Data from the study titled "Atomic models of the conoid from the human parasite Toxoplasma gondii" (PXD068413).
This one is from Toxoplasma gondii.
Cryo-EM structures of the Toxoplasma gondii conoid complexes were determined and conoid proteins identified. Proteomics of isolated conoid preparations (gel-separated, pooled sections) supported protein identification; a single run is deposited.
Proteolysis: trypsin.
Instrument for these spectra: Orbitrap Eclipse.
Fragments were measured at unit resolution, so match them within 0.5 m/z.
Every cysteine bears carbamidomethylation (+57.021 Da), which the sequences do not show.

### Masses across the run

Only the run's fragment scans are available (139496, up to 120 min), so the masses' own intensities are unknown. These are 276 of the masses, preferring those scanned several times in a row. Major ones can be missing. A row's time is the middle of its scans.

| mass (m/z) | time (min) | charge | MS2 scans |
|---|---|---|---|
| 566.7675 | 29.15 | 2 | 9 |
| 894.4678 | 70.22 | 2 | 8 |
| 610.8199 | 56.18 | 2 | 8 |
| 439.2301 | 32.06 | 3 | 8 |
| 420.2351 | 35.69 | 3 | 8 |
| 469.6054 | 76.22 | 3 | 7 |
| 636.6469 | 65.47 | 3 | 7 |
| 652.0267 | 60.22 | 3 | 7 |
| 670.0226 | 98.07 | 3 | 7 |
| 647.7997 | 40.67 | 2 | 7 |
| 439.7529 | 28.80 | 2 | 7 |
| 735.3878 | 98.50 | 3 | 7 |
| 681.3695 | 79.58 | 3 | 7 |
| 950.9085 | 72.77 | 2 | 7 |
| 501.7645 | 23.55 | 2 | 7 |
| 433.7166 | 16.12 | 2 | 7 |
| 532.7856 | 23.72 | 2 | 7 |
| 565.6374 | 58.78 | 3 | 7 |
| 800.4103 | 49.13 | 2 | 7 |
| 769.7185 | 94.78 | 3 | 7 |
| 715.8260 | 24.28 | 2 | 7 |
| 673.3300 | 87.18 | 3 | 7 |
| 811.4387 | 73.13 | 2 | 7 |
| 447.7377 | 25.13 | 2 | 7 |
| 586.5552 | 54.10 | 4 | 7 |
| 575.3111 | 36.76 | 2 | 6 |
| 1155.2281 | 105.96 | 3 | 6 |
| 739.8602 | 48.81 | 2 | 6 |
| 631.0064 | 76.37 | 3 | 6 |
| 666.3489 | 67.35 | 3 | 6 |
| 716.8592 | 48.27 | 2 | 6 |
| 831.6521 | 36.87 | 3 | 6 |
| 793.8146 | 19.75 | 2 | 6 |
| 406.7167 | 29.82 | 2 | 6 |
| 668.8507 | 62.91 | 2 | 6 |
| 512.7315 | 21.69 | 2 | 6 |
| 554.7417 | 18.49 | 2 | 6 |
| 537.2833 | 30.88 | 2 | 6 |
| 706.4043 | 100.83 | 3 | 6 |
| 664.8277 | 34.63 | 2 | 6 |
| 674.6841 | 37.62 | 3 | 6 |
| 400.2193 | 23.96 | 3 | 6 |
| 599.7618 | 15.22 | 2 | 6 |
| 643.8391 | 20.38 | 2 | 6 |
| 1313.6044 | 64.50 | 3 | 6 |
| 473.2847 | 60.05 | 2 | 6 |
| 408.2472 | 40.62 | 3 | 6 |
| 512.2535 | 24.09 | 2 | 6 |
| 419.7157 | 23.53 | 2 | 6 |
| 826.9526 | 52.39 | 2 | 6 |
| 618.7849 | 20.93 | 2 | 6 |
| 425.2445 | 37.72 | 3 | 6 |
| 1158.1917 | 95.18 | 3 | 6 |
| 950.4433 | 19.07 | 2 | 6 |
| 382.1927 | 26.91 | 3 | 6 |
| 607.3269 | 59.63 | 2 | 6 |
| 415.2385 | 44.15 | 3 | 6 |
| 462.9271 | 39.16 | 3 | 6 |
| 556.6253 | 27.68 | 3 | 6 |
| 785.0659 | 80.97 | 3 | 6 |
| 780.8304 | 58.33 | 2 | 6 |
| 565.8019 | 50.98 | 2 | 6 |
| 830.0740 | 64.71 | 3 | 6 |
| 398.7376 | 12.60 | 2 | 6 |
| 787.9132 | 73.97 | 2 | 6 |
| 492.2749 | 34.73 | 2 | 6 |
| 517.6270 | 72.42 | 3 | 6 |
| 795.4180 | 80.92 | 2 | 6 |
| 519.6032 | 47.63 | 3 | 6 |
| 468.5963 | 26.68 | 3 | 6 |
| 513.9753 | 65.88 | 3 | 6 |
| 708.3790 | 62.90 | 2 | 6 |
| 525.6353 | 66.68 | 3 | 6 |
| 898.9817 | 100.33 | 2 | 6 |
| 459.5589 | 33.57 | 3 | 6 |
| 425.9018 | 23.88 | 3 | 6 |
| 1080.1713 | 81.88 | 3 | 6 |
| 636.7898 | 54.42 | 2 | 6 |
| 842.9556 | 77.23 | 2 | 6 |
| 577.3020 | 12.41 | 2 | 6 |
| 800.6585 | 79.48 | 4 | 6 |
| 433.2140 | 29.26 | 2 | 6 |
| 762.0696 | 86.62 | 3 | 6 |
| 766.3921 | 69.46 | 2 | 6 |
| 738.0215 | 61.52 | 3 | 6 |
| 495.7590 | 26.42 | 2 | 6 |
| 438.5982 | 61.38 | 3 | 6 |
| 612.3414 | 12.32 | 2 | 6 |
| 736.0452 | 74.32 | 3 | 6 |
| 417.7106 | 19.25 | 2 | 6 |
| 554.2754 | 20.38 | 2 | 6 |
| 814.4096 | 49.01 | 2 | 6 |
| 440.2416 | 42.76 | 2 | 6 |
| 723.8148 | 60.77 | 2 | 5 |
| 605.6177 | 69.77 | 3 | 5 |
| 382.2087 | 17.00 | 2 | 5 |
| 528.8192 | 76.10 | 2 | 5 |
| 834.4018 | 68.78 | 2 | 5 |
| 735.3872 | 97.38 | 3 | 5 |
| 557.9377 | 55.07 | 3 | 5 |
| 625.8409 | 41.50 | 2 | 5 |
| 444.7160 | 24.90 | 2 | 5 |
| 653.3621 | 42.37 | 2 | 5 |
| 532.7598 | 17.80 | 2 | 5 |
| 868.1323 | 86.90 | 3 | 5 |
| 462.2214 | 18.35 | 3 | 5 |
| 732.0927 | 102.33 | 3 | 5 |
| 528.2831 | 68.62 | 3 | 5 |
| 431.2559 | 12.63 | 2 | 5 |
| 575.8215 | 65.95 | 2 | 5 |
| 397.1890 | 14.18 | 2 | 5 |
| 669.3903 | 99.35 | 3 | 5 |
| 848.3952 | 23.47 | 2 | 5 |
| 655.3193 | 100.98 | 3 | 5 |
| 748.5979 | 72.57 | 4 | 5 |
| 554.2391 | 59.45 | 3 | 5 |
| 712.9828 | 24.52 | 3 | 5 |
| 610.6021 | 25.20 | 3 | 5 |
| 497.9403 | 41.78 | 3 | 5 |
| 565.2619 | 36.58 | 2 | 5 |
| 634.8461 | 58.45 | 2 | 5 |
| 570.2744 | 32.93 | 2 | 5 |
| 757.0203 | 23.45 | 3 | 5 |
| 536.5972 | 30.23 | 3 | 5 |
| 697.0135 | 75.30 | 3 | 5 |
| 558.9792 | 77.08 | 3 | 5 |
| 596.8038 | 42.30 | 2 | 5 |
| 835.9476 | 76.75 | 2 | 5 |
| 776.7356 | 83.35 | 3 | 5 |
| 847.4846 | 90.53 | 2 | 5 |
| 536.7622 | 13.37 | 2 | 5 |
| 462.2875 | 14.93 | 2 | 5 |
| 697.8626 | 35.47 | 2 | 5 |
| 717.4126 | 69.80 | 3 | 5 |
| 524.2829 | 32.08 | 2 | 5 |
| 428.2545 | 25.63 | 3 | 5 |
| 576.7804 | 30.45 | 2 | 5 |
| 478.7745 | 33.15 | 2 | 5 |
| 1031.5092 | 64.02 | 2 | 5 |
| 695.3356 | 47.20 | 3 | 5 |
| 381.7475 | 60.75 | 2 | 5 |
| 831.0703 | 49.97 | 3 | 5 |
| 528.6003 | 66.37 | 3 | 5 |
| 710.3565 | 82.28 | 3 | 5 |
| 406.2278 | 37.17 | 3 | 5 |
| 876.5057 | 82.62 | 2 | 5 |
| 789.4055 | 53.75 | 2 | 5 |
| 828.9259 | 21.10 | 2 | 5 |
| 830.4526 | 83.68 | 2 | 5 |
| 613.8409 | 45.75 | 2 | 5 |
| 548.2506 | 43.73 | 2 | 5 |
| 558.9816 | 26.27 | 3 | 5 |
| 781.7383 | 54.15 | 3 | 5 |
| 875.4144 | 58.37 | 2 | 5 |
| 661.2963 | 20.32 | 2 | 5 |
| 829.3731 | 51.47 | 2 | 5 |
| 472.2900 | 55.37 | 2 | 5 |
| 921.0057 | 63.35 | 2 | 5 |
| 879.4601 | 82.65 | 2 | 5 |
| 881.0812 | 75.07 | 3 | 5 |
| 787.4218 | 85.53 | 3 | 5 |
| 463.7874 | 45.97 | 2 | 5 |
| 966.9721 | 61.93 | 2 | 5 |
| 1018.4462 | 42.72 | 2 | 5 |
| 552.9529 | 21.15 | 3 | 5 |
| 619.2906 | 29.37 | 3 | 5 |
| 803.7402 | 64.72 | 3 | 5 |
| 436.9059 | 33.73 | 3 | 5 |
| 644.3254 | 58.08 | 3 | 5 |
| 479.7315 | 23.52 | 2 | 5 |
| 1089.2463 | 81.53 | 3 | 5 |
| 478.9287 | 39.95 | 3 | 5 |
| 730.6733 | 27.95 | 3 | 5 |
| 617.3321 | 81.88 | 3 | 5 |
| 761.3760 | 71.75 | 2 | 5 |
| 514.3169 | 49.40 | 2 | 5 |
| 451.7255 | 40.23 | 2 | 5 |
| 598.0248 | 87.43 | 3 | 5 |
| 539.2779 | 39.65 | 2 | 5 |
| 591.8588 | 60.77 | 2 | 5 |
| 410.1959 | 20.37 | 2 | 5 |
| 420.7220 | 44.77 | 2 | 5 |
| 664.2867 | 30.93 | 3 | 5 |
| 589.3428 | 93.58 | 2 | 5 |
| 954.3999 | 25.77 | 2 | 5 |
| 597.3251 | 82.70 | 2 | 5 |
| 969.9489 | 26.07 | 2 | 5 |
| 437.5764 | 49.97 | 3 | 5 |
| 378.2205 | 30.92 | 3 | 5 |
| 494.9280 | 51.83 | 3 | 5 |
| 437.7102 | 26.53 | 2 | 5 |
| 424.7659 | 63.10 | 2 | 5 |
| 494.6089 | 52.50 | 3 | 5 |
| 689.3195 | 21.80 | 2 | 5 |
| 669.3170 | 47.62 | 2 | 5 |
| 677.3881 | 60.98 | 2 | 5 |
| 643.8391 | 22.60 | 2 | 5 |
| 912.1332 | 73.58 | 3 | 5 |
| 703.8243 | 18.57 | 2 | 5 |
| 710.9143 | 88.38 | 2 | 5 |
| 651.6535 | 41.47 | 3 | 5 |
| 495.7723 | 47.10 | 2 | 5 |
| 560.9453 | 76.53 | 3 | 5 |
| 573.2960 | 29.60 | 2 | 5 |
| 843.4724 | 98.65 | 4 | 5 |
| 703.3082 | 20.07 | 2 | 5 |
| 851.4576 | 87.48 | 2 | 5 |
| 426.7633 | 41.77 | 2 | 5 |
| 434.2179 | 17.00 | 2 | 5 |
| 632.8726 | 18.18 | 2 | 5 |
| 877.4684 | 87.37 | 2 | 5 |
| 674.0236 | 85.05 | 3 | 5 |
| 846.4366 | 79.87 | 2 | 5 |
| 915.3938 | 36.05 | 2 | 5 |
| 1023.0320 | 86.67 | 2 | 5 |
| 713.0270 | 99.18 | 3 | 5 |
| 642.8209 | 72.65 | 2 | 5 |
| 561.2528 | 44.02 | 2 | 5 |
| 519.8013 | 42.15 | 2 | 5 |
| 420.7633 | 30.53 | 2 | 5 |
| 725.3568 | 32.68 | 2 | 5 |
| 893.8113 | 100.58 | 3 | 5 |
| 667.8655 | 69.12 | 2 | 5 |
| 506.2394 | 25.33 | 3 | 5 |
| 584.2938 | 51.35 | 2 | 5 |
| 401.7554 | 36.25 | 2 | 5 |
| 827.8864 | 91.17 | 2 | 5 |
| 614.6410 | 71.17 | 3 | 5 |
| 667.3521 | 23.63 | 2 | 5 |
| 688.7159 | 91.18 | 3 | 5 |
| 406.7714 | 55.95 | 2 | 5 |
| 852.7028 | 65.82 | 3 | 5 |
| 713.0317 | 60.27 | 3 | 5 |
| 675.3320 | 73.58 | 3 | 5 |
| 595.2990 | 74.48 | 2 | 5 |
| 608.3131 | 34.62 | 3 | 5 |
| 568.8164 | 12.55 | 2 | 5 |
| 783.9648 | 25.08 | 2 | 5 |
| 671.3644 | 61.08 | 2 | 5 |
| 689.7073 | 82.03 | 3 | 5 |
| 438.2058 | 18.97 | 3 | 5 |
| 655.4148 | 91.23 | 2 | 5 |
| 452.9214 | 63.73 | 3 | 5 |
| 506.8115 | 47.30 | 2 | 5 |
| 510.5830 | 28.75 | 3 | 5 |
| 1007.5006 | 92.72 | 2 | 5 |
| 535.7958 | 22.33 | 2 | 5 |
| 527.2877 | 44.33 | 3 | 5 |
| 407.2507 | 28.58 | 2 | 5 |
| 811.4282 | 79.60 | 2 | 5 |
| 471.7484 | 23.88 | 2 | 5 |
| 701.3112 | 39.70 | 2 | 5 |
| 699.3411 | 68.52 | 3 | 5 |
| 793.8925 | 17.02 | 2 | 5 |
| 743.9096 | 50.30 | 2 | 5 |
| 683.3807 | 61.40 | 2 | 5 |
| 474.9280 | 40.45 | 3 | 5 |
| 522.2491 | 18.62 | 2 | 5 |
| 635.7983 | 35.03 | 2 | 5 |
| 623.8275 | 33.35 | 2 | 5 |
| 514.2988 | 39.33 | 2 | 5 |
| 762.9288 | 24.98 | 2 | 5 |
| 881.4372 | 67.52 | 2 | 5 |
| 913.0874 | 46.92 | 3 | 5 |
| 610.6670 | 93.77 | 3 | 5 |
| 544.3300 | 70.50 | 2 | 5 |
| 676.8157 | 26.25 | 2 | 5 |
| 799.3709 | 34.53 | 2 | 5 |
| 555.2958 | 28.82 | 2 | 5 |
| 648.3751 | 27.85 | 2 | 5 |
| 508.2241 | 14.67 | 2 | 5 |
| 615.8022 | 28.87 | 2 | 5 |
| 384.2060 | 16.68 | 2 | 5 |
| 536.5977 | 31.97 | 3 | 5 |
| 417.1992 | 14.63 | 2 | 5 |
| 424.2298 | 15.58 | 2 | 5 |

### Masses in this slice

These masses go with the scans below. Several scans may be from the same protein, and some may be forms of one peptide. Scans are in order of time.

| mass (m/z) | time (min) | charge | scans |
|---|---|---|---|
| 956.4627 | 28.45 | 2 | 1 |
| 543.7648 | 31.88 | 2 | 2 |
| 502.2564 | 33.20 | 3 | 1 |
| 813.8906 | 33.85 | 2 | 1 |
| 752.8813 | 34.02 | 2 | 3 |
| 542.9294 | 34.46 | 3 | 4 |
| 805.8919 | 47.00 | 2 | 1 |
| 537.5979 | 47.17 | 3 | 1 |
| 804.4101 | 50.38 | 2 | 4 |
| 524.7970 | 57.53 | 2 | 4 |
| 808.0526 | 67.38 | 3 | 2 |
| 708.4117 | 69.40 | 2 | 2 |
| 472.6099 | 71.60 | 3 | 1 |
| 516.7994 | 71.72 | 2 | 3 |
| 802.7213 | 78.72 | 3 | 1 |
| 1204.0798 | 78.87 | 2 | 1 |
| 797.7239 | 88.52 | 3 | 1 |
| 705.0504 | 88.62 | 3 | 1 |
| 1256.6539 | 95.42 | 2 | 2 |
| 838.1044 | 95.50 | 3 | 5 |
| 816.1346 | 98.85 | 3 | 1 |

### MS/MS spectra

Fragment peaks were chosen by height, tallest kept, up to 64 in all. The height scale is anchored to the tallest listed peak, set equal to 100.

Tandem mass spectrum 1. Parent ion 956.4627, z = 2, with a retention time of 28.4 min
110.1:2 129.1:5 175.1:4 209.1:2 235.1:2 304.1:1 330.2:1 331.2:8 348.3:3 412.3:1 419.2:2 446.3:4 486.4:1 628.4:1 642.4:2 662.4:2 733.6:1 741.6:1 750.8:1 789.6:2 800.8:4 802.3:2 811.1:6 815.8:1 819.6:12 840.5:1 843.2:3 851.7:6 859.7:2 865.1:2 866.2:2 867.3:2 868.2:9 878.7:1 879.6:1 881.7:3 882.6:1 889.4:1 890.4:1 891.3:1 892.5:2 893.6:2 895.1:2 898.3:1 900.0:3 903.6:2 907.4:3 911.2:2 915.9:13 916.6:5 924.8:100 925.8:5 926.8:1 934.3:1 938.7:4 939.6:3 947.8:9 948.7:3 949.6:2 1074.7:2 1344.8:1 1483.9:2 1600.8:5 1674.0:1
Annotated peaks:
y1 +R: 175.1
y14^2+: 851.7
y15^2+ +P: 900.0
b3 +LPH: 348.3
b3-NH3: 331.2
prec-H2O^2+: 947.8
H immonium: 110.1
What it could be:
1) LPHANEACALEVM(ox)RER [0.90]
From: Myosin H (TGME49_243250, A0A125YQD4)

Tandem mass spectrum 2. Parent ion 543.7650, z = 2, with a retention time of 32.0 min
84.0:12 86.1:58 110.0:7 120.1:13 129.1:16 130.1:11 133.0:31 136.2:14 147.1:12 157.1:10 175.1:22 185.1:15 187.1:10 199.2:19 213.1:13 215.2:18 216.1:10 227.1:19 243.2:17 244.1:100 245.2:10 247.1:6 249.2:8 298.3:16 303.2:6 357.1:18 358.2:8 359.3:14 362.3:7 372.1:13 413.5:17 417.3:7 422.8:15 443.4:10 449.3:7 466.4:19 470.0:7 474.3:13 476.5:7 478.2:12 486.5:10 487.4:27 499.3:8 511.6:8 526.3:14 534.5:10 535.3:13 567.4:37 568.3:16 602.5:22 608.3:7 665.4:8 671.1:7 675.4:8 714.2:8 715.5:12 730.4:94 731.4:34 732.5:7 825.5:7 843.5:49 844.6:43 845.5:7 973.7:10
Annotated peaks:
y1 +R: 175.1
y3 +AG: 303.2
y4 +Y: 466.4
y5 +T: 567.4
y6 +Y: 730.4
y7 +I: 843.5
y8^2+ +Q: 486.5
b2 +DQ: 244.1
b3 +I: 357.1
y1-H2O: 157.1
y2-NH3: 215.2
y4-NH3: 449.3
y7-H2O: 825.5
b2-NH3: 227.1
L/I immonium: 86.1
Y immonium: 136.2
y5 13C: 568.3
y6 13C: 731.4
What it could be:
1) DQIYTYAGR [0.99]
From: Myosin H (TGME49_243250, A0A125YQD4)

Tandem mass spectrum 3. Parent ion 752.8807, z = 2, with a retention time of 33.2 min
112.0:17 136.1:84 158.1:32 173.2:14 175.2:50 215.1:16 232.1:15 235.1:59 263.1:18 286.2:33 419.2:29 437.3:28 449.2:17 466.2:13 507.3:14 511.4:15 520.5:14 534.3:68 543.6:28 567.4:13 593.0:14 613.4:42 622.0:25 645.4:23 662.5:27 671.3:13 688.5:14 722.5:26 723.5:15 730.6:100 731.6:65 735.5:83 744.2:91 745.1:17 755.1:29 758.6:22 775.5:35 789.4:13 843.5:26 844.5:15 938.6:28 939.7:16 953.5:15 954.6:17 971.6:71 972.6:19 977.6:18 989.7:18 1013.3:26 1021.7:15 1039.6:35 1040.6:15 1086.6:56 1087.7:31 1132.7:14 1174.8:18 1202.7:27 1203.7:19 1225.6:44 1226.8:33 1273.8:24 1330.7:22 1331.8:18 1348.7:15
Compared with scan 2, the neutral mass is about 418.23 Da heavier. Recurring here: scan 2's y1, y4, y5 and y7. Shifted by that mass: that scan's b2 to 662.5 (b5 here), b3 to 775.5 (b6 here).
Annotated peaks:
y1 +R: 175.2
y2 +G: 232.1
y4 +YA: 466.2
y5 +T: 567.4
y7 +IY: 843.5
y8 +Q: 971.6
y9 +D: 1086.6
y10^2+ +R: 622.0
b2 +YV: 263.1
b4 +RD: 534.3
b5 +Q: 662.5
b6 +I: 775.5
b7 +Y: 938.6
b8 +T: 1039.6
b8^2+: 520.5
b9 +Y: 1202.7
b10 +A: 1273.8
b11 +G: 1330.7
y2-NH3: 215.1
y4-NH3: 449.2
y8-H2O: 953.5
y8-NH3: 954.6
b5-NH3: 645.4
a2: 235.1
prec-H2O^2+: 744.2
y7 13C: 844.5
b7 13C: 939.7
y8 13C: 972.6
b8 13C: 1040.6
y9 13C: 1087.7
b9 13C: 1203.7
b11 13C: 1331.8
What it could be:
1) YVRDQIYTYAGR [0.99]
From: Myosin H (TGME49_243250, A0A125YQD4)

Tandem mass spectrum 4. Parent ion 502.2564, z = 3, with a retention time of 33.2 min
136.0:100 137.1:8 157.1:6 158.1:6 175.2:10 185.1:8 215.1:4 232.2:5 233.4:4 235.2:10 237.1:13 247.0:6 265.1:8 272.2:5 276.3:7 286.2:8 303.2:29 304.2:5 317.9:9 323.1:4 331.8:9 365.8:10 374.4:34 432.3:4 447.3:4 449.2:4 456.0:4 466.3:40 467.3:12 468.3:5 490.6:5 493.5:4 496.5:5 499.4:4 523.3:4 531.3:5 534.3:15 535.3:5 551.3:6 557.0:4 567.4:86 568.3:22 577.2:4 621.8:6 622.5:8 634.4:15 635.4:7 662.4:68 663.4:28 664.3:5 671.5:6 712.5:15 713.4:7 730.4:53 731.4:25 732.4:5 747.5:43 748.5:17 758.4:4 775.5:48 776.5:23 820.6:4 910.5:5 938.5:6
The same neutral mass as scan 3, in a different charge state and at about the same time. The peaks in common include that scan's b5, b6, b7, y1, y2, y4, y5 and y10^2+.
Annotated peaks:
y1 +R: 175.2
y2 +G: 232.2
y3 +A: 303.2
y4 +Y: 466.3
y5 +T: 567.4
y6 +Y: 730.4
y6^2+: 365.8
y10^2+: 621.8
y11^2+ +V: 671.5
b4: 534.3
b5 +Q: 662.4
b5^2+: 331.8
b6 +I: 775.5
b7 +Y: 938.5
y2-NH3: 215.1
y3-NH3: 286.2
y4-NH3: 449.2
b6-NH3: 758.4
a2: 235.2
a5: 634.4
Y immonium: 136.0
y4 13C: 467.3
b4 13C: 535.3
y5 13C: 568.3
b5 13C: 663.4
y6 13C: 731.4
b6 13C: 776.5
What it could be:
1) YVRDQIYTYAGR [0.99]
From: Myosin H (TGME49_243250, A0A125YQD4)

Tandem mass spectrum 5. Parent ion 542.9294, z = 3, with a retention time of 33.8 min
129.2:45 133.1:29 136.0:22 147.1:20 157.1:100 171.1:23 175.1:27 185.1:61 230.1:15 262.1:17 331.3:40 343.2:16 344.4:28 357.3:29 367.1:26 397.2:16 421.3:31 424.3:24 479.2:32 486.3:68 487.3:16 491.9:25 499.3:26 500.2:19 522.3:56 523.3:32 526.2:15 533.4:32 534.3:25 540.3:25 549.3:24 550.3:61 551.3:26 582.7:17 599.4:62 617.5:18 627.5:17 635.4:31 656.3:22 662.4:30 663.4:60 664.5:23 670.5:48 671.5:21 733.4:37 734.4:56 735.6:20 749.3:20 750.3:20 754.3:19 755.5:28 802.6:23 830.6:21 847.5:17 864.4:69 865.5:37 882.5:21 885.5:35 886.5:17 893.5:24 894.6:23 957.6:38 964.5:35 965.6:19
Annotated peaks:
y1 +R: 175.1
y3 +VM(ox): 421.3
y4 +E: 550.3
y5 +L: 663.4
y6 +A: 734.4
b5: 533.4
b6 +E: 662.4
b7 +A: 733.4
b7^2+: 367.1
b8 +C: 893.5
b9 +A: 964.5
y1-H2O: 157.1
y4 13C: 551.3
y5 13C: 664.5
y6 13C: 735.6
What it could be:
1) LPHANEACALEVM(ox)R [0.99]
From: Myosin H (TGME49_243250, A0A125YQD4)

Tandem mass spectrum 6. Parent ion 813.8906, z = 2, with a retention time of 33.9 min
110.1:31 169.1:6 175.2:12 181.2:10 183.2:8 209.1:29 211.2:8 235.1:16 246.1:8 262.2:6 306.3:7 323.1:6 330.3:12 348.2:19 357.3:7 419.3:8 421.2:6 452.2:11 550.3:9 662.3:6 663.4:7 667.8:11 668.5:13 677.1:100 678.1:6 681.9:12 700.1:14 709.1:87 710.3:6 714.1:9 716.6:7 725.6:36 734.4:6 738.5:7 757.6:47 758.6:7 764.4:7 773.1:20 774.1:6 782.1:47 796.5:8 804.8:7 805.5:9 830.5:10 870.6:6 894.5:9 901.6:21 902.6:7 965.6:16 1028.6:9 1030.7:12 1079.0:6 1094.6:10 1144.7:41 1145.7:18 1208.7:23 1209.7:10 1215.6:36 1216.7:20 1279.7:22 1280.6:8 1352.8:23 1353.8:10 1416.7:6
The same neutral mass as scan 5, in a different charge state and at about the same time. Shared peaks include scan 5's b6, y1, y3, y4, y5 and y6.
Annotated peaks:
y1 +R: 175.2
y3 +VM(ox): 421.2
y4 +E: 550.3
y5 +L: 663.4
y6 +A: 734.4
y7 +C: 894.5
y8 +A: 965.6
y9 +E: 1094.6
y10 +N: 1208.7
y11 +A: 1279.7
y12 +H: 1416.7
y12^2+: 709.1
y13^2+ +P: 757.6
b2 +LP: 211.2
b3 +H: 348.2
b4 +A: 419.3
b6 +NE: 662.3
y12-H2O^2+: 700.1
b3-H2O: 330.3
a2: 183.2
H immonium: 110.1
y10 13C: 1209.7
y11 13C: 1280.6
What it could be:
1) LPHANEACALEVM(ox)R [0.99]
From: Myosin H (TGME49_243250, A0A125YQD4)

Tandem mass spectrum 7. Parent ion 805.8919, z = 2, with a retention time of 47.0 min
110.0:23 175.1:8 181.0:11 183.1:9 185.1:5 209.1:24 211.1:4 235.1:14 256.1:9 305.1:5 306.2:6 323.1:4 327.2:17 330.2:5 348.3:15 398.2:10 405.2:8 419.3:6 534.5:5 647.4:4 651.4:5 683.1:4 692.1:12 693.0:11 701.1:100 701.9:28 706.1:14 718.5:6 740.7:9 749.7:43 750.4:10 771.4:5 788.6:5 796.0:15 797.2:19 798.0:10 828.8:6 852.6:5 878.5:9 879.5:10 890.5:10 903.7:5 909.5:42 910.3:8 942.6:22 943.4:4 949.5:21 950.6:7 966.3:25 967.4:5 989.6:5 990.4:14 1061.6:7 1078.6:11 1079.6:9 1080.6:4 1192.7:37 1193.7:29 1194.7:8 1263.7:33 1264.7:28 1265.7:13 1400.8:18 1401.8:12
Compared with scan 5, the neutral mass is about 16.00 Da lighter. Recurring here: that scan's y1. Moved by the same mass: scan 5's y3 to 405.2, y4 to 534.5, y5 to 647.4, y6 to 718.5.
Annotated peaks:
y1 +R: 175.1
y2 +M: 306.2
y3 +V: 405.2
y4 +E: 534.5
y5 +L: 647.4
y6 +A: 718.5
y7 +C: 878.5
y8 +A: 949.5
y9 +E: 1078.6
y10 +N: 1192.7
y11 +A: 1263.7
y12 +H: 1400.8
y12^2+: 701.1
y13^2+ +P: 749.7
b2 +LP: 211.1
b3 +H: 348.3
b4 +A: 419.3
y9-NH3: 1061.6
y12-H2O^2+: 692.1
b3-H2O: 330.2
a2: 183.1
prec-H2O^2+: 797.2
H immonium: 110.0
y8 13C: 950.6
y9 13C: 1079.6
y10 13C: 1193.7
y11 13C: 1264.7
y12 13C: 1401.8
What it could be:
1) LPHANEACALEVMR [0.99]
From: Myosin H (TGME49_243250, A0A125YQD4)

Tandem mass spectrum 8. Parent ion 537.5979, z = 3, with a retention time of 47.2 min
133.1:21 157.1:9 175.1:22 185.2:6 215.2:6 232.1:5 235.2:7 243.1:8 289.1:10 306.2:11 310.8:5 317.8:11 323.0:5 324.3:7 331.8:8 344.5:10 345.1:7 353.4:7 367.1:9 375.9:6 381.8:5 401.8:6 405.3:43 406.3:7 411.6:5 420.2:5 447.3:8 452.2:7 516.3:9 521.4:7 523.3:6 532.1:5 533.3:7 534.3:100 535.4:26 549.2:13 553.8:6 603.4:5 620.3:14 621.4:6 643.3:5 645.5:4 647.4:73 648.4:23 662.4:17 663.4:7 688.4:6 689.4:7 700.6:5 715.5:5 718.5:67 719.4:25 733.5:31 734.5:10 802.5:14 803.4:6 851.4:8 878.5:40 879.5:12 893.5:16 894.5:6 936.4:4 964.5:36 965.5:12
Same neutral mass as scan 7, in a different charge state and at about the same time. Recurring here: that scan's y1, y2, y3, y4, y5, y6 and y7.
Annotated peaks:
y1 +R: 175.1
y2 +M: 306.2
y3 +V: 405.3
y4 +E: 534.3
y5 +L: 647.4
y5^2+: 324.3
y6 +A: 718.5
y7 +C: 878.5
b5: 533.3
b6 +E: 662.4
b6^2+: 331.8
b7 +A: 733.5
b7^2+: 367.1
b8 +C: 893.5
b8^2+: 447.3
b9 +A: 964.5
y1-H2O: 157.1
y2-NH3: 289.1
b5-NH3 or y4-H2O: 516.3
y3 13C: 406.3
y4 13C: 535.4
y5 13C: 648.4
b6 13C: 663.4
y6 13C: 719.4
b7 13C: 734.5
y7 13C: 879.5
b8 13C: 894.5
b9 13C: 965.5
What it could be:
1) LPHANEACALEVMR [0.99]
From: Myosin H (TGME49_243250, A0A125YQD4)

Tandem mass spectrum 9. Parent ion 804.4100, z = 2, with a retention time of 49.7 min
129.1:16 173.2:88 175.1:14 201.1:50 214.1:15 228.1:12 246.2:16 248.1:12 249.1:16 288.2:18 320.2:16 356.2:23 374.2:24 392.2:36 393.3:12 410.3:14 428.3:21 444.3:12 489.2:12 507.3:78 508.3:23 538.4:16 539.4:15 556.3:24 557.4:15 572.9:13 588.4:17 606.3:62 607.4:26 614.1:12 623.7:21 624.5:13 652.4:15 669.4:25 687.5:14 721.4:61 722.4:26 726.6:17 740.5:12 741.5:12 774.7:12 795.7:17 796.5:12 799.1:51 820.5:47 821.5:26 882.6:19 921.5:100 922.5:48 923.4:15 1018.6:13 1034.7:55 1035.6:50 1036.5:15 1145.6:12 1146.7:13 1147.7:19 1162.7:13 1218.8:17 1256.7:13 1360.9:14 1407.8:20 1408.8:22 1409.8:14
Annotated peaks:
y2 +TK: 248.1
y4 +GS: 392.2
y5 +D: 507.3
y6 +V: 606.3
y7 +D: 721.4
y8 +V: 820.5
y9 +T: 921.5
y10 +L: 1034.7
y11 +Q: 1162.7
y14 +SGT: 1407.8
b2 +SI: 201.1
b3 +S: 288.2
b7: 687.5
b14: 1360.9
y1-H2O: 129.1
y6-H2O: 588.4
y11-NH3: 1145.6
b5-H2O: 428.3
b6-H2O: 556.3
b7-H2O: 669.4
b13-NH3: 1256.7
a2: 173.2
prec-H2O^2+: 795.7
y4 13C: 393.3
y5 13C: 508.3
y6 13C: 607.4
y7 13C: 722.4
y8 13C: 821.5
y9 13C: 922.5
y14 13C: 1408.8
What it could be:
1) SISGTQLTVDVDGSTK [0.99]
From: Myosin H (TGME49_243250, A0A125YQD4)

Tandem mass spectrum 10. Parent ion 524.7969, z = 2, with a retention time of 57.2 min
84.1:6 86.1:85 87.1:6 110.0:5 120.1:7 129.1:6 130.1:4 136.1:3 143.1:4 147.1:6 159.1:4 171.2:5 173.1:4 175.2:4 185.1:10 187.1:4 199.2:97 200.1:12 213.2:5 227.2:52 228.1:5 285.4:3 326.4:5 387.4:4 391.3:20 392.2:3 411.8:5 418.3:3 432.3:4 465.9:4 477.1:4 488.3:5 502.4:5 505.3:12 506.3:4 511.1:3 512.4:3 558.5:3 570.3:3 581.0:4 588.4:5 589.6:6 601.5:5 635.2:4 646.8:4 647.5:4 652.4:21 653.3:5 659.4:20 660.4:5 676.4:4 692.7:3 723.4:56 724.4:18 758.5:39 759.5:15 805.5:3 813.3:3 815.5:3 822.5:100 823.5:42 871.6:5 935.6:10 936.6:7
Annotated peaks:
y1 +K: 147.1
y3 +PF: 391.3
y4 +N: 505.3
y5 +M(ox): 652.4
y6 +A: 723.4
y7 +V: 822.5
y7^2+: 411.8
y8 +L: 935.6
b2 +LL: 227.2
b3 +V: 326.4
y1-H2O: 129.1
y4-NH3: 488.3
y7-NH3: 805.5
a2: 199.2
F immonium: 120.1
y3 13C: 392.2
y4 13C: 506.3
y5 13C: 653.3
y6 13C: 724.4
y7 13C: 823.5
y8 13C: 936.6
What it could be:
1) LLVAM(ox)NPFK [0.99]
From: Myosin H (TGME49_243250, A0A125YQD4)

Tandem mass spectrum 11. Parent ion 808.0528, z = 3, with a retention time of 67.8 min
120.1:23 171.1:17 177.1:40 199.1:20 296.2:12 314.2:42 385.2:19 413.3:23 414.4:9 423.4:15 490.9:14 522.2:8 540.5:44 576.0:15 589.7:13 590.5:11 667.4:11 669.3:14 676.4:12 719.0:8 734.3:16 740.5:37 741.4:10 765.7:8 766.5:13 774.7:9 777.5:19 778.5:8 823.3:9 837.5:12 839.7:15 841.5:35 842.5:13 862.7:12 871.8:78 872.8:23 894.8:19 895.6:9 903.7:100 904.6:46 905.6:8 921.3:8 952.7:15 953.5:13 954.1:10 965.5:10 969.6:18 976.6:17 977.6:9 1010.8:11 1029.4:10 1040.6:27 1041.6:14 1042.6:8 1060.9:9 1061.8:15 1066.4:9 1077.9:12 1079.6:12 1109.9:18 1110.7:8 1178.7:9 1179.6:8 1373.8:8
Annotated peaks:
y4: 522.2
y5 +M(ox): 669.3
y6 +A: 740.5
y7 +T: 841.5
y8 +Q: 969.6
y9 +A: 1040.6
y12 +YAV: 1373.8
y16^2+: 903.7
y18^2+ +DV: 1010.8
y20^2+ +PT: 1109.9
b4-H2O: 385.2
a2: 177.1
F immonium: 120.1
y6 13C: 741.4
y7 13C: 842.5
y9 13C: 1041.6
What it could be:
1) GFPTDVPPHTYAVAQTAM(ox)DM(ox)LK [0.99]
From: Myosin H (TGME49_243250, A0A125YQD4)

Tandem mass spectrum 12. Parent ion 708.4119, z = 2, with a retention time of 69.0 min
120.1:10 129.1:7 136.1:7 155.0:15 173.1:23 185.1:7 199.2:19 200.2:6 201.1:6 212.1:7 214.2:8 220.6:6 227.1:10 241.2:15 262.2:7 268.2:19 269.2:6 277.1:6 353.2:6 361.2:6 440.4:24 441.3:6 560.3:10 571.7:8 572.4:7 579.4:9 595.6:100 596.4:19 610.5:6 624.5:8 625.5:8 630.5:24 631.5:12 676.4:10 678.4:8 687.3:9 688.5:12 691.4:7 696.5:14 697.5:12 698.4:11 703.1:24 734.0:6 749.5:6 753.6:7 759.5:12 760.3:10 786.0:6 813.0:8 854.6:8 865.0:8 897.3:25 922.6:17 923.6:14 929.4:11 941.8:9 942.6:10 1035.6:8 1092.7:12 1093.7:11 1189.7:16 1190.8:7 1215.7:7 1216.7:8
Annotated peaks:
y3 +LTK: 361.2
y6 +PAT: 630.5
y7 +E: 759.5
y8 +Y: 922.6
y9 +L: 1035.6
y10 +G: 1092.7
y11 +P: 1189.7
y11^2+: 595.6
b2 +LI: 227.1
a2: 199.2
a4: 353.2
Y immonium: 136.1
y6 13C: 631.5
y11 13C: 1190.8
What it could be:
1) LIPGLYEPATLTK [0.99]
From: Myosin H (TGME49_243250, A0A125YQD4)

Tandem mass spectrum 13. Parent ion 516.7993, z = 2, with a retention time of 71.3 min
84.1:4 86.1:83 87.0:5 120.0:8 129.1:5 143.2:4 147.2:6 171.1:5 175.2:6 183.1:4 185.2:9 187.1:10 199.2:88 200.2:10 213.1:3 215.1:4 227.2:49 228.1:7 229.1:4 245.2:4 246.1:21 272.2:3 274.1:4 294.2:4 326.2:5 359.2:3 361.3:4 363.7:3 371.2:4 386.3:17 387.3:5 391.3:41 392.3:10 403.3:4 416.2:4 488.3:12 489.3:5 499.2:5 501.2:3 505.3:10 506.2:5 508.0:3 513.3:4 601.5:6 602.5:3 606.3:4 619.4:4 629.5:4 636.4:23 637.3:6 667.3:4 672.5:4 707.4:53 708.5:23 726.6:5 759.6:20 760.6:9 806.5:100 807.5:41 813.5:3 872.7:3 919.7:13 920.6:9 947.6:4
Relative to scan 10, this peptide measures about 16.00 Da lighter. The peaks in common include that scan's b2, b3, y1, y3 and y4. Moved by the same mass: that scan's y5 to 636.4, y6 to 707.4, y7 to 806.5, y8 to 919.7.
Annotated peaks:
y1 +K: 147.2
y2 +F: 294.2
y3 +P: 391.3
y4 +N: 505.3
y5 +M: 636.4
y6 +A: 707.4
y7 +V: 806.5
y8 +L: 919.7
b2 +LL: 227.2
b3 +V: 326.2
y1-H2O: 129.1
y4-NH3: 488.3
a2: 199.2
F immonium: 120.0
y3 13C: 392.3
y4-NH3 13C: 489.3
y5 13C: 637.3
y6 13C: 708.5
y7 13C: 807.5
y8 13C: 920.6
What it could be:
1) LLVAMNPFK [0.99]
From: Myosin H (TGME49_243250, A0A125YQD4)

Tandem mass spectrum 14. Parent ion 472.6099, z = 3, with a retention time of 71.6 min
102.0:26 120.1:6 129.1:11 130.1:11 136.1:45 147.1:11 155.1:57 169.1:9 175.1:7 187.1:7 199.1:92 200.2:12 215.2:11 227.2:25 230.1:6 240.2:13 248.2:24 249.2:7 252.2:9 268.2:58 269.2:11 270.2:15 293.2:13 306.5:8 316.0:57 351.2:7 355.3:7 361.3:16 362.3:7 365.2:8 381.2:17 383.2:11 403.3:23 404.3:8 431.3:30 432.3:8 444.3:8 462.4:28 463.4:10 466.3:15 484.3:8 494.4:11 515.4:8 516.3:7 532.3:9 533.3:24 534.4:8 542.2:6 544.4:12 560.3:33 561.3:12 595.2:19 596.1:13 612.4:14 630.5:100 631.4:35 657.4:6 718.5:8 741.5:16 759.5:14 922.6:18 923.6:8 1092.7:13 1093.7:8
The same neutral mass as scan 12, at another charge, but 3 min later. Recurring here: that scan's b2, y3, y6, y7, y8 and y10.
Annotated peaks:
y1 +K: 147.1
y2 +T: 248.2
y3 +L: 361.3
y4 +T: 462.4
y5 +A: 533.3
y6 +P: 630.5
y6^2+: 316.0
y7 +E: 759.5
y8 +Y: 922.6
y10 +GL: 1092.7
b2 +LI: 227.2
b4 +PG: 381.2
b5 +L: 494.4
b6 +Y: 657.4
y1-H2O: 129.1
y2-H2O: 230.1
y4-H2O: 444.3
y5-H2O: 515.4
y6-H2O: 612.4
y7-H2O: 741.5
a2: 199.1
a5: 466.3
Y immonium: 136.1
y4 13C: 463.4
y5 13C: 534.4
y6 13C: 631.4
y8 13C: 923.6
y10 13C: 1093.7
What it could be:
1) LIPGLYEPATLTK [0.99]
From: Myosin H (TGME49_243250, A0A125YQD4)

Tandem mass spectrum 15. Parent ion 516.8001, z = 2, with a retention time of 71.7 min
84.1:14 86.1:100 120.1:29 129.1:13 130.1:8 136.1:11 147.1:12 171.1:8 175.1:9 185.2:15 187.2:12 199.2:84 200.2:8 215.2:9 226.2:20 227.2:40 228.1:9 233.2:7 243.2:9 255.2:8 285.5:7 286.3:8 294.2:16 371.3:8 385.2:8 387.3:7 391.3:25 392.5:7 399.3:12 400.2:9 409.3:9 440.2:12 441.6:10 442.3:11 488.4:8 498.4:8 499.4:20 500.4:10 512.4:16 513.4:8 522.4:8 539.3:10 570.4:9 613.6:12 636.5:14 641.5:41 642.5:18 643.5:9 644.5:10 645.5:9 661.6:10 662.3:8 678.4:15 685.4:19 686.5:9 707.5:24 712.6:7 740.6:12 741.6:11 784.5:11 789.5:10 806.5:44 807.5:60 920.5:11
The same precursor as scan 13 and at about the same time. Shared peaks include scan 13's b2, y1, y2, y3, y5, y6 and y7.
Annotated peaks:
y1 +K: 147.1
y2 +F: 294.2
y3 +P: 391.3
y5 +MN: 636.5
y6 +A: 707.5
y7 +V: 806.5
b2 +LL: 227.2
y1-H2O: 129.1
y4-NH3: 488.4
y7-NH3: 789.5
a2: 199.2
F immonium: 120.1
y3 13C: 392.5
What it could be:
1) LLVAMNPFK [0.99]
From: Myosin H (TGME49_243250, A0A125YQD4)

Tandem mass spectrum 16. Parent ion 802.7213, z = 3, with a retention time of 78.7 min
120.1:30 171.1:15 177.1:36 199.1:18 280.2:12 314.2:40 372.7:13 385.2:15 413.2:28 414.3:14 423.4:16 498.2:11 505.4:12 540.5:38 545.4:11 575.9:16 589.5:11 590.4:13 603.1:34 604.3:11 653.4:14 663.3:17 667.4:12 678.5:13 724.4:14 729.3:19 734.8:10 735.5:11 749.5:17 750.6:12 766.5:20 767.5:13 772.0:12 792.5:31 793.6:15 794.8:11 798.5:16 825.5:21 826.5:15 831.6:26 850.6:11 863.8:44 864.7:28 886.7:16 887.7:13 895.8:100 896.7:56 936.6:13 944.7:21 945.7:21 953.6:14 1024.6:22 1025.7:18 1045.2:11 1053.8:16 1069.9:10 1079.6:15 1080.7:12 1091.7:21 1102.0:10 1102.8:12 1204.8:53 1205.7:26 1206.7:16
Relative to scan 11, this peptide measures about 15.99 Da lighter. Shifted by that mass: that scan's y5 to 653.4, y6 to 724.4, y7 to 825.5, y8 to 953.6, y9 to 1024.6.
Annotated peaks:
y5: 653.4
y6 +A: 724.4
y7 +T: 825.5
y7^2+: 413.2
y8 +Q: 953.6
y9 +A: 1024.6
y14^2+: 798.5
y16^2+ +PP: 895.8
y20^2+: 1102.0
b4-H2O: 385.2
a2: 177.1
F immonium: 120.1
y9 13C: 1025.7
What it could be:
1) GFPTDVPPHTYAVAQTAMDM(ox)LK [0.60]
2) GFPTDVPPHTYAVAQTAM(ox)DMLK [0.30]
From: Myosin H (TGME49_243250, A0A125YQD4)

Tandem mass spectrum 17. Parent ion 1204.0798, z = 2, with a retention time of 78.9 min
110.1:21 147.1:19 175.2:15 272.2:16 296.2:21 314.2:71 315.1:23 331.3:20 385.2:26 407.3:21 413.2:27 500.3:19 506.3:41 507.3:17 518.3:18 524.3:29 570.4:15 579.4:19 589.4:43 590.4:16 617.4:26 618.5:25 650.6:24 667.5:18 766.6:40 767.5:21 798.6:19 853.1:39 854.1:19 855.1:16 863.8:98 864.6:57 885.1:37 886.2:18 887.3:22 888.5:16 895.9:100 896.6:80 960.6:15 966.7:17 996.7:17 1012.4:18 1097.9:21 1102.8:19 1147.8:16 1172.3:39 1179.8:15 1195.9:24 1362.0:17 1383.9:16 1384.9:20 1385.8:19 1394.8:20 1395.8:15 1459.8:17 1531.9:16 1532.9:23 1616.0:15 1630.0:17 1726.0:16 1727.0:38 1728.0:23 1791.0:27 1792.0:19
Annotated peaks: -
What it could be: not identified

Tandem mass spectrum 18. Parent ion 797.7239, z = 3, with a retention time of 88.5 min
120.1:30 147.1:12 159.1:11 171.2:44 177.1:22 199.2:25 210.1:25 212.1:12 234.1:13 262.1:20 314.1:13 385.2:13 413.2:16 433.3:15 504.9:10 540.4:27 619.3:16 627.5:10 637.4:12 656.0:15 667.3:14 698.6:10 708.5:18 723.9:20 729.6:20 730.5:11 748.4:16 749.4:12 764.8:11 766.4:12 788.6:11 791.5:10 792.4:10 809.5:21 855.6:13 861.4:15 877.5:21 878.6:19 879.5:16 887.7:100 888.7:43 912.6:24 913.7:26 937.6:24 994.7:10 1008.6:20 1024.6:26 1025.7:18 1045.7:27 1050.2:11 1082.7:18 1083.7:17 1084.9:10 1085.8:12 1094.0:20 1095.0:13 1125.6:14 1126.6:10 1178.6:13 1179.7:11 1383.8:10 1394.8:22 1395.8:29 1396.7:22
Annotated peaks:
y1 +K: 147.1
y5: 637.4
y6 +A: 708.5
y7 +T: 809.5
y8 +Q: 937.6
y9 +A: 1008.6
y9^2+: 504.9
y11 +AV: 1178.6
y16^2+: 887.7
y18^2+ +DV: 994.7
y20^2+ +PT: 1094.0
y20^3+: 729.6
b17^2+: 877.5
y7-NH3: 792.4
b4-H2O: 385.2
a2: 177.1
y5-H2O or y17-H2O^3+: 619.3
F immonium: 120.1
y11 13C: 1179.7
What it could be:
1) GFPTDVPPHTYAVAQTAMDMLK at M+1 [0.90]
From: Myosin H (TGME49_243250, A0A125YQD4)

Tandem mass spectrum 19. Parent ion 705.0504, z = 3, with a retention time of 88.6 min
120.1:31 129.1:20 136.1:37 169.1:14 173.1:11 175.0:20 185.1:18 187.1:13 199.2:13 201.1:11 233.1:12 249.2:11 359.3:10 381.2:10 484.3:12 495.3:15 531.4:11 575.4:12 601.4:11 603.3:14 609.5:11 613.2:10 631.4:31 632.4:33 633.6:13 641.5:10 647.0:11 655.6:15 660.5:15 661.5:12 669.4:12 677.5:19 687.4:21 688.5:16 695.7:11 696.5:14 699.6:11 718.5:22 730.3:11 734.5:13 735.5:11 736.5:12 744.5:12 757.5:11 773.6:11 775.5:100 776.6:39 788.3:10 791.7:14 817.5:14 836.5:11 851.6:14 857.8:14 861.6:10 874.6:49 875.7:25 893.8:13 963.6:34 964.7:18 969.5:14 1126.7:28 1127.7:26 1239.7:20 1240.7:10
Annotated peaks:
y5: 631.4
y6 +S: 718.5
y7 +G: 775.5
y8 +V: 874.6
b9: 963.6
b10 +Y: 1126.7
b11 +L: 1239.7
b5-H2O: 531.4
F immonium: 120.1
Y immonium: 136.1
y7 13C: 776.6
y8 13C: 875.7
b9 13C: 964.7
b11 13C: 1240.7
What it could be:
1) KYSAVELGDYLVGSPVFIR [0.99]
From: Myosin H (TGME49_243250, A0A125YQD4)

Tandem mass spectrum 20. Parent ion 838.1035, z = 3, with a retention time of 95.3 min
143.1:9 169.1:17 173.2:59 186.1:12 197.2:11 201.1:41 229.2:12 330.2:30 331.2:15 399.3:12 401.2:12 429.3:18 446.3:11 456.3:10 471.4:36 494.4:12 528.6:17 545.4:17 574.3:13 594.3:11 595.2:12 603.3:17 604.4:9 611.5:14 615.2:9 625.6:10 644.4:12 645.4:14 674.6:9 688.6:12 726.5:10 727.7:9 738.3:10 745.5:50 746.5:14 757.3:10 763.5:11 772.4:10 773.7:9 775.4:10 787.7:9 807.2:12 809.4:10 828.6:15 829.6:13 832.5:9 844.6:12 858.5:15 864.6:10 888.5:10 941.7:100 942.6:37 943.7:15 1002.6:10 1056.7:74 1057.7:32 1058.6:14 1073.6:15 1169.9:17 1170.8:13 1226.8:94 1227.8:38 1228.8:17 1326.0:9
Annotated peaks:
y4: 446.3
y5 +V: 545.4
y6 +V: 644.4
y7 +T: 745.5
y8 +V: 844.6
y9 +P: 941.7
y9^2+: 471.4
y10 +D: 1056.7
y11 +I: 1169.9
y12 +G: 1226.8
y13 +V: 1326.0
b2 +TV: 201.1
b3 +E: 330.2
b4 +V: 429.3
b6 +AD: 615.2
b7 +C: 775.4
b8 +L: 888.5
b9 +N: 1002.6
b10 +A: 1073.6
b7-H2O: 757.3
a2: 173.2
prec-H2O^3+: 832.5
y7 13C: 746.5
y9 13C: 942.6
y10 13C: 1057.7
y11 13C: 1170.8
y12 13C: 1227.8
What it could be:
1) TVEVADCLNANVGIDPVTVVDLAK [0.99]
From: Myosin H (TGME49_243250, A0A125YQD4)

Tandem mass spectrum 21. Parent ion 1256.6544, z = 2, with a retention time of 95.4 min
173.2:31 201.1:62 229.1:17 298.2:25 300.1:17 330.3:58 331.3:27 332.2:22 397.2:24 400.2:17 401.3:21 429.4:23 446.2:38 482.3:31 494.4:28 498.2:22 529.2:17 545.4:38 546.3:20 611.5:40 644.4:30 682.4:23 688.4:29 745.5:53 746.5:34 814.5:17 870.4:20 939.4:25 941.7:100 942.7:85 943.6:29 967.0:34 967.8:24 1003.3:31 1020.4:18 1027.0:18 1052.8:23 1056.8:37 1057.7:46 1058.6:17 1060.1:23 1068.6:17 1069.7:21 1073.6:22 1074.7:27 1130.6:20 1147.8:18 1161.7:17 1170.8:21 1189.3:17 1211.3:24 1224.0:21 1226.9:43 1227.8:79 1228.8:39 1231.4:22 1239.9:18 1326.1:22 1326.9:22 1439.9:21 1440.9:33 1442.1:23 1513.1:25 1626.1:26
The same neutral mass as scan 20, in a different charge state and at about the same time. The peaks in common include that scan's b10, y4, y5, y6, y7, y9, y10 and y12.
Annotated peaks:
y3 +LAK: 331.3
y4 +D: 446.2
y5 +V: 545.4
y6 +V: 644.4
y7 +T: 745.5
y9 +PV: 941.7
y10 +D: 1056.8
y12 +GI: 1226.9
y14 +NV: 1439.9
b2 +TV: 201.1
b3 +E: 330.3
b4 +V: 429.4
b10: 1073.6
y22-H2O^2+: 1147.8
b5-H2O: 482.3
b8-H2O: 870.4
a2: 173.2
a4: 401.3
What it could be:
1) TVEVADCLNANVGIDPVTVVDLAK [0.99]
From: Myosin H (TGME49_243250, A0A125YQD4)

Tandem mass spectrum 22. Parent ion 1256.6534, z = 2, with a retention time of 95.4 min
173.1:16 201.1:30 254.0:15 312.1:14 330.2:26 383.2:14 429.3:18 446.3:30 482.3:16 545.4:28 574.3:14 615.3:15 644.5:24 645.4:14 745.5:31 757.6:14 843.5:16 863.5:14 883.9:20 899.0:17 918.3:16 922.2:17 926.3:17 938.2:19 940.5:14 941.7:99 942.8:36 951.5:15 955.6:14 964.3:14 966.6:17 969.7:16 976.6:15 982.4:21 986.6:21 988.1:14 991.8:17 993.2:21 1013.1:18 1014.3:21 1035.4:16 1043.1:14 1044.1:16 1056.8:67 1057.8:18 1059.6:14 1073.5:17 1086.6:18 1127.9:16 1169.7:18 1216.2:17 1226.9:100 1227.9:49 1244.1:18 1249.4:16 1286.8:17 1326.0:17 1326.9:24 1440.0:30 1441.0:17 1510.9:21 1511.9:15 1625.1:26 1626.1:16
Same precursor as scan 21 and at about the same time. Recurring here: scan 21's y4, y5, y6, y7, y9, y10, y12 and y14.
Annotated peaks:
y4: 446.3
y5 +V: 545.4
y6 +V: 644.5
y7 +T: 745.5
y9 +PV: 941.7
y10 +D: 1056.8
y11 +I: 1169.7
y12 +G: 1226.9
y14 +NV: 1440.0
y15 +A: 1510.9
b2 +TV: 201.1
b3 +E: 330.2
b4 +V: 429.3
b6 +AD: 615.3
b10: 1073.5
b5-H2O: 482.3
a2: 173.1
y9 13C: 942.8
y10 13C: 1057.8
y12 13C: 1227.9
y14 13C: 1441.0
y15 13C: 1511.9
What it could be:
1) TVEVADCLNANVGIDPVTVVDLAK [0.99]
From: Myosin H (TGME49_243250, A0A125YQD4)

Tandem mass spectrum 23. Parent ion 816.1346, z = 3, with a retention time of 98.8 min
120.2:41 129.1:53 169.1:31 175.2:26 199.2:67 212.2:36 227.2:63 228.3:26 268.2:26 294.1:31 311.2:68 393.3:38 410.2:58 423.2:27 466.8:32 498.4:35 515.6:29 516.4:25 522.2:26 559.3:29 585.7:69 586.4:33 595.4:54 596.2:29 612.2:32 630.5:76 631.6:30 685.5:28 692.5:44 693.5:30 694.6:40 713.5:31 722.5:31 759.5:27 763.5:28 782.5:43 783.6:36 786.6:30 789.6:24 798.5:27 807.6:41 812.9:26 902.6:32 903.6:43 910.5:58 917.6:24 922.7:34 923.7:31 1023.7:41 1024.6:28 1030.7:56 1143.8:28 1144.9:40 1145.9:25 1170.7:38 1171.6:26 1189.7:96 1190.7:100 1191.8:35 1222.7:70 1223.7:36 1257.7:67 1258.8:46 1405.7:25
Annotated peaks:
y6: 630.5
y7 +E: 759.5
y8 +Y: 922.7
y11 +PGL: 1189.7
y11^2+: 595.4
b2 +LL: 227.2
b8: 902.6
b9 +K: 1030.7
b10 +L: 1143.8
y1-H2O: 129.1
y14-H2O^2+: 763.5
a2: 199.2
F immonium: 120.2
y6 13C: 631.6
What it could be:
1) LLVAM(ox)NPFKLIPGLYEPATLTK at M+1 [0.90]
From: Myosin H (TGME49_243250, A0A125YQD4)

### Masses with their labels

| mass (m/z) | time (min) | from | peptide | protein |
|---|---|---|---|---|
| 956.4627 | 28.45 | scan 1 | LPHANEACALEVM(ox)RER | Myosin H (A0A125YQD4) |
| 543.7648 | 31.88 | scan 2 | DQIYTYAGR | Myosin H (A0A125YQD4) |
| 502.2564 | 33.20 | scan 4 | YVRDQIYTYAGR | Myosin H (A0A125YQD4) |
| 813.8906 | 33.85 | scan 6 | LPHANEACALEVM(ox)R | Myosin H (A0A125YQD4) |
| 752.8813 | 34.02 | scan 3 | YVRDQIYTYAGR | Myosin H (A0A125YQD4) |
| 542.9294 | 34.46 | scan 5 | LPHANEACALEVM(ox)R | Myosin H (A0A125YQD4) |
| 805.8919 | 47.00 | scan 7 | LPHANEACALEVMR | Myosin H (A0A125YQD4) |
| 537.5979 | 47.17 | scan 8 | LPHANEACALEVMR | Myosin H (A0A125YQD4) |
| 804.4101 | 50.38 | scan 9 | SISGTQLTVDVDGSTK | Myosin H (A0A125YQD4) |
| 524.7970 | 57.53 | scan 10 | LLVAM(ox)NPFK | Myosin H (A0A125YQD4) |
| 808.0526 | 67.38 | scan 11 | GFPTDVPPHTYAVAQTAM(ox)DM(ox)LK | Myosin H (A0A125YQD4) |
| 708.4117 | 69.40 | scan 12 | LIPGLYEPATLTK | Myosin H (A0A125YQD4) |
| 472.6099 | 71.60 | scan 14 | LIPGLYEPATLTK | Myosin H (A0A125YQD4) |
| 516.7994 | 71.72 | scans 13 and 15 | LLVAMNPFK | Myosin H (A0A125YQD4) |
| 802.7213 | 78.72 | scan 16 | GFPTDVPPHTYAVAQTAMDM(ox)LK (site uncertain) | Myosin H (A0A125YQD4) |
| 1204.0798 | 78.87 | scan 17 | not assigned | - |
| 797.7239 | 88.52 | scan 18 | GFPTDVPPHTYAVAQTAMDMLK at M+1 | Myosin H (A0A125YQD4) |
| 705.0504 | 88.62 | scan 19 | KYSAVELGDYLVGSPVFIR | Myosin H (A0A125YQD4) |
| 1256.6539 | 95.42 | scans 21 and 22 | TVEVADCLNANVGIDPVTVVDLAK | Myosin H (A0A125YQD4) |
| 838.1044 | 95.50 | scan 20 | TVEVADCLNANVGIDPVTVVDLAK | Myosin H (A0A125YQD4) |
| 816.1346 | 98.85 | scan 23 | LLVAM(ox)NPFKLIPGLYEPATLTK at M+1 | Myosin H (A0A125YQD4) |

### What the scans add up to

- Scans 1, 2, 3, 4, 5, 6, 7, 8, 9, 10, 11, 12, 13, 14, 15, 16, 18, 19, 20, 21, 22 and 23: 11 peptides of Myosin H (TGME49_243250, A0A125YQD4). These scans cover residues 18-36, 51-140 and 149-170 of its 1513 residues.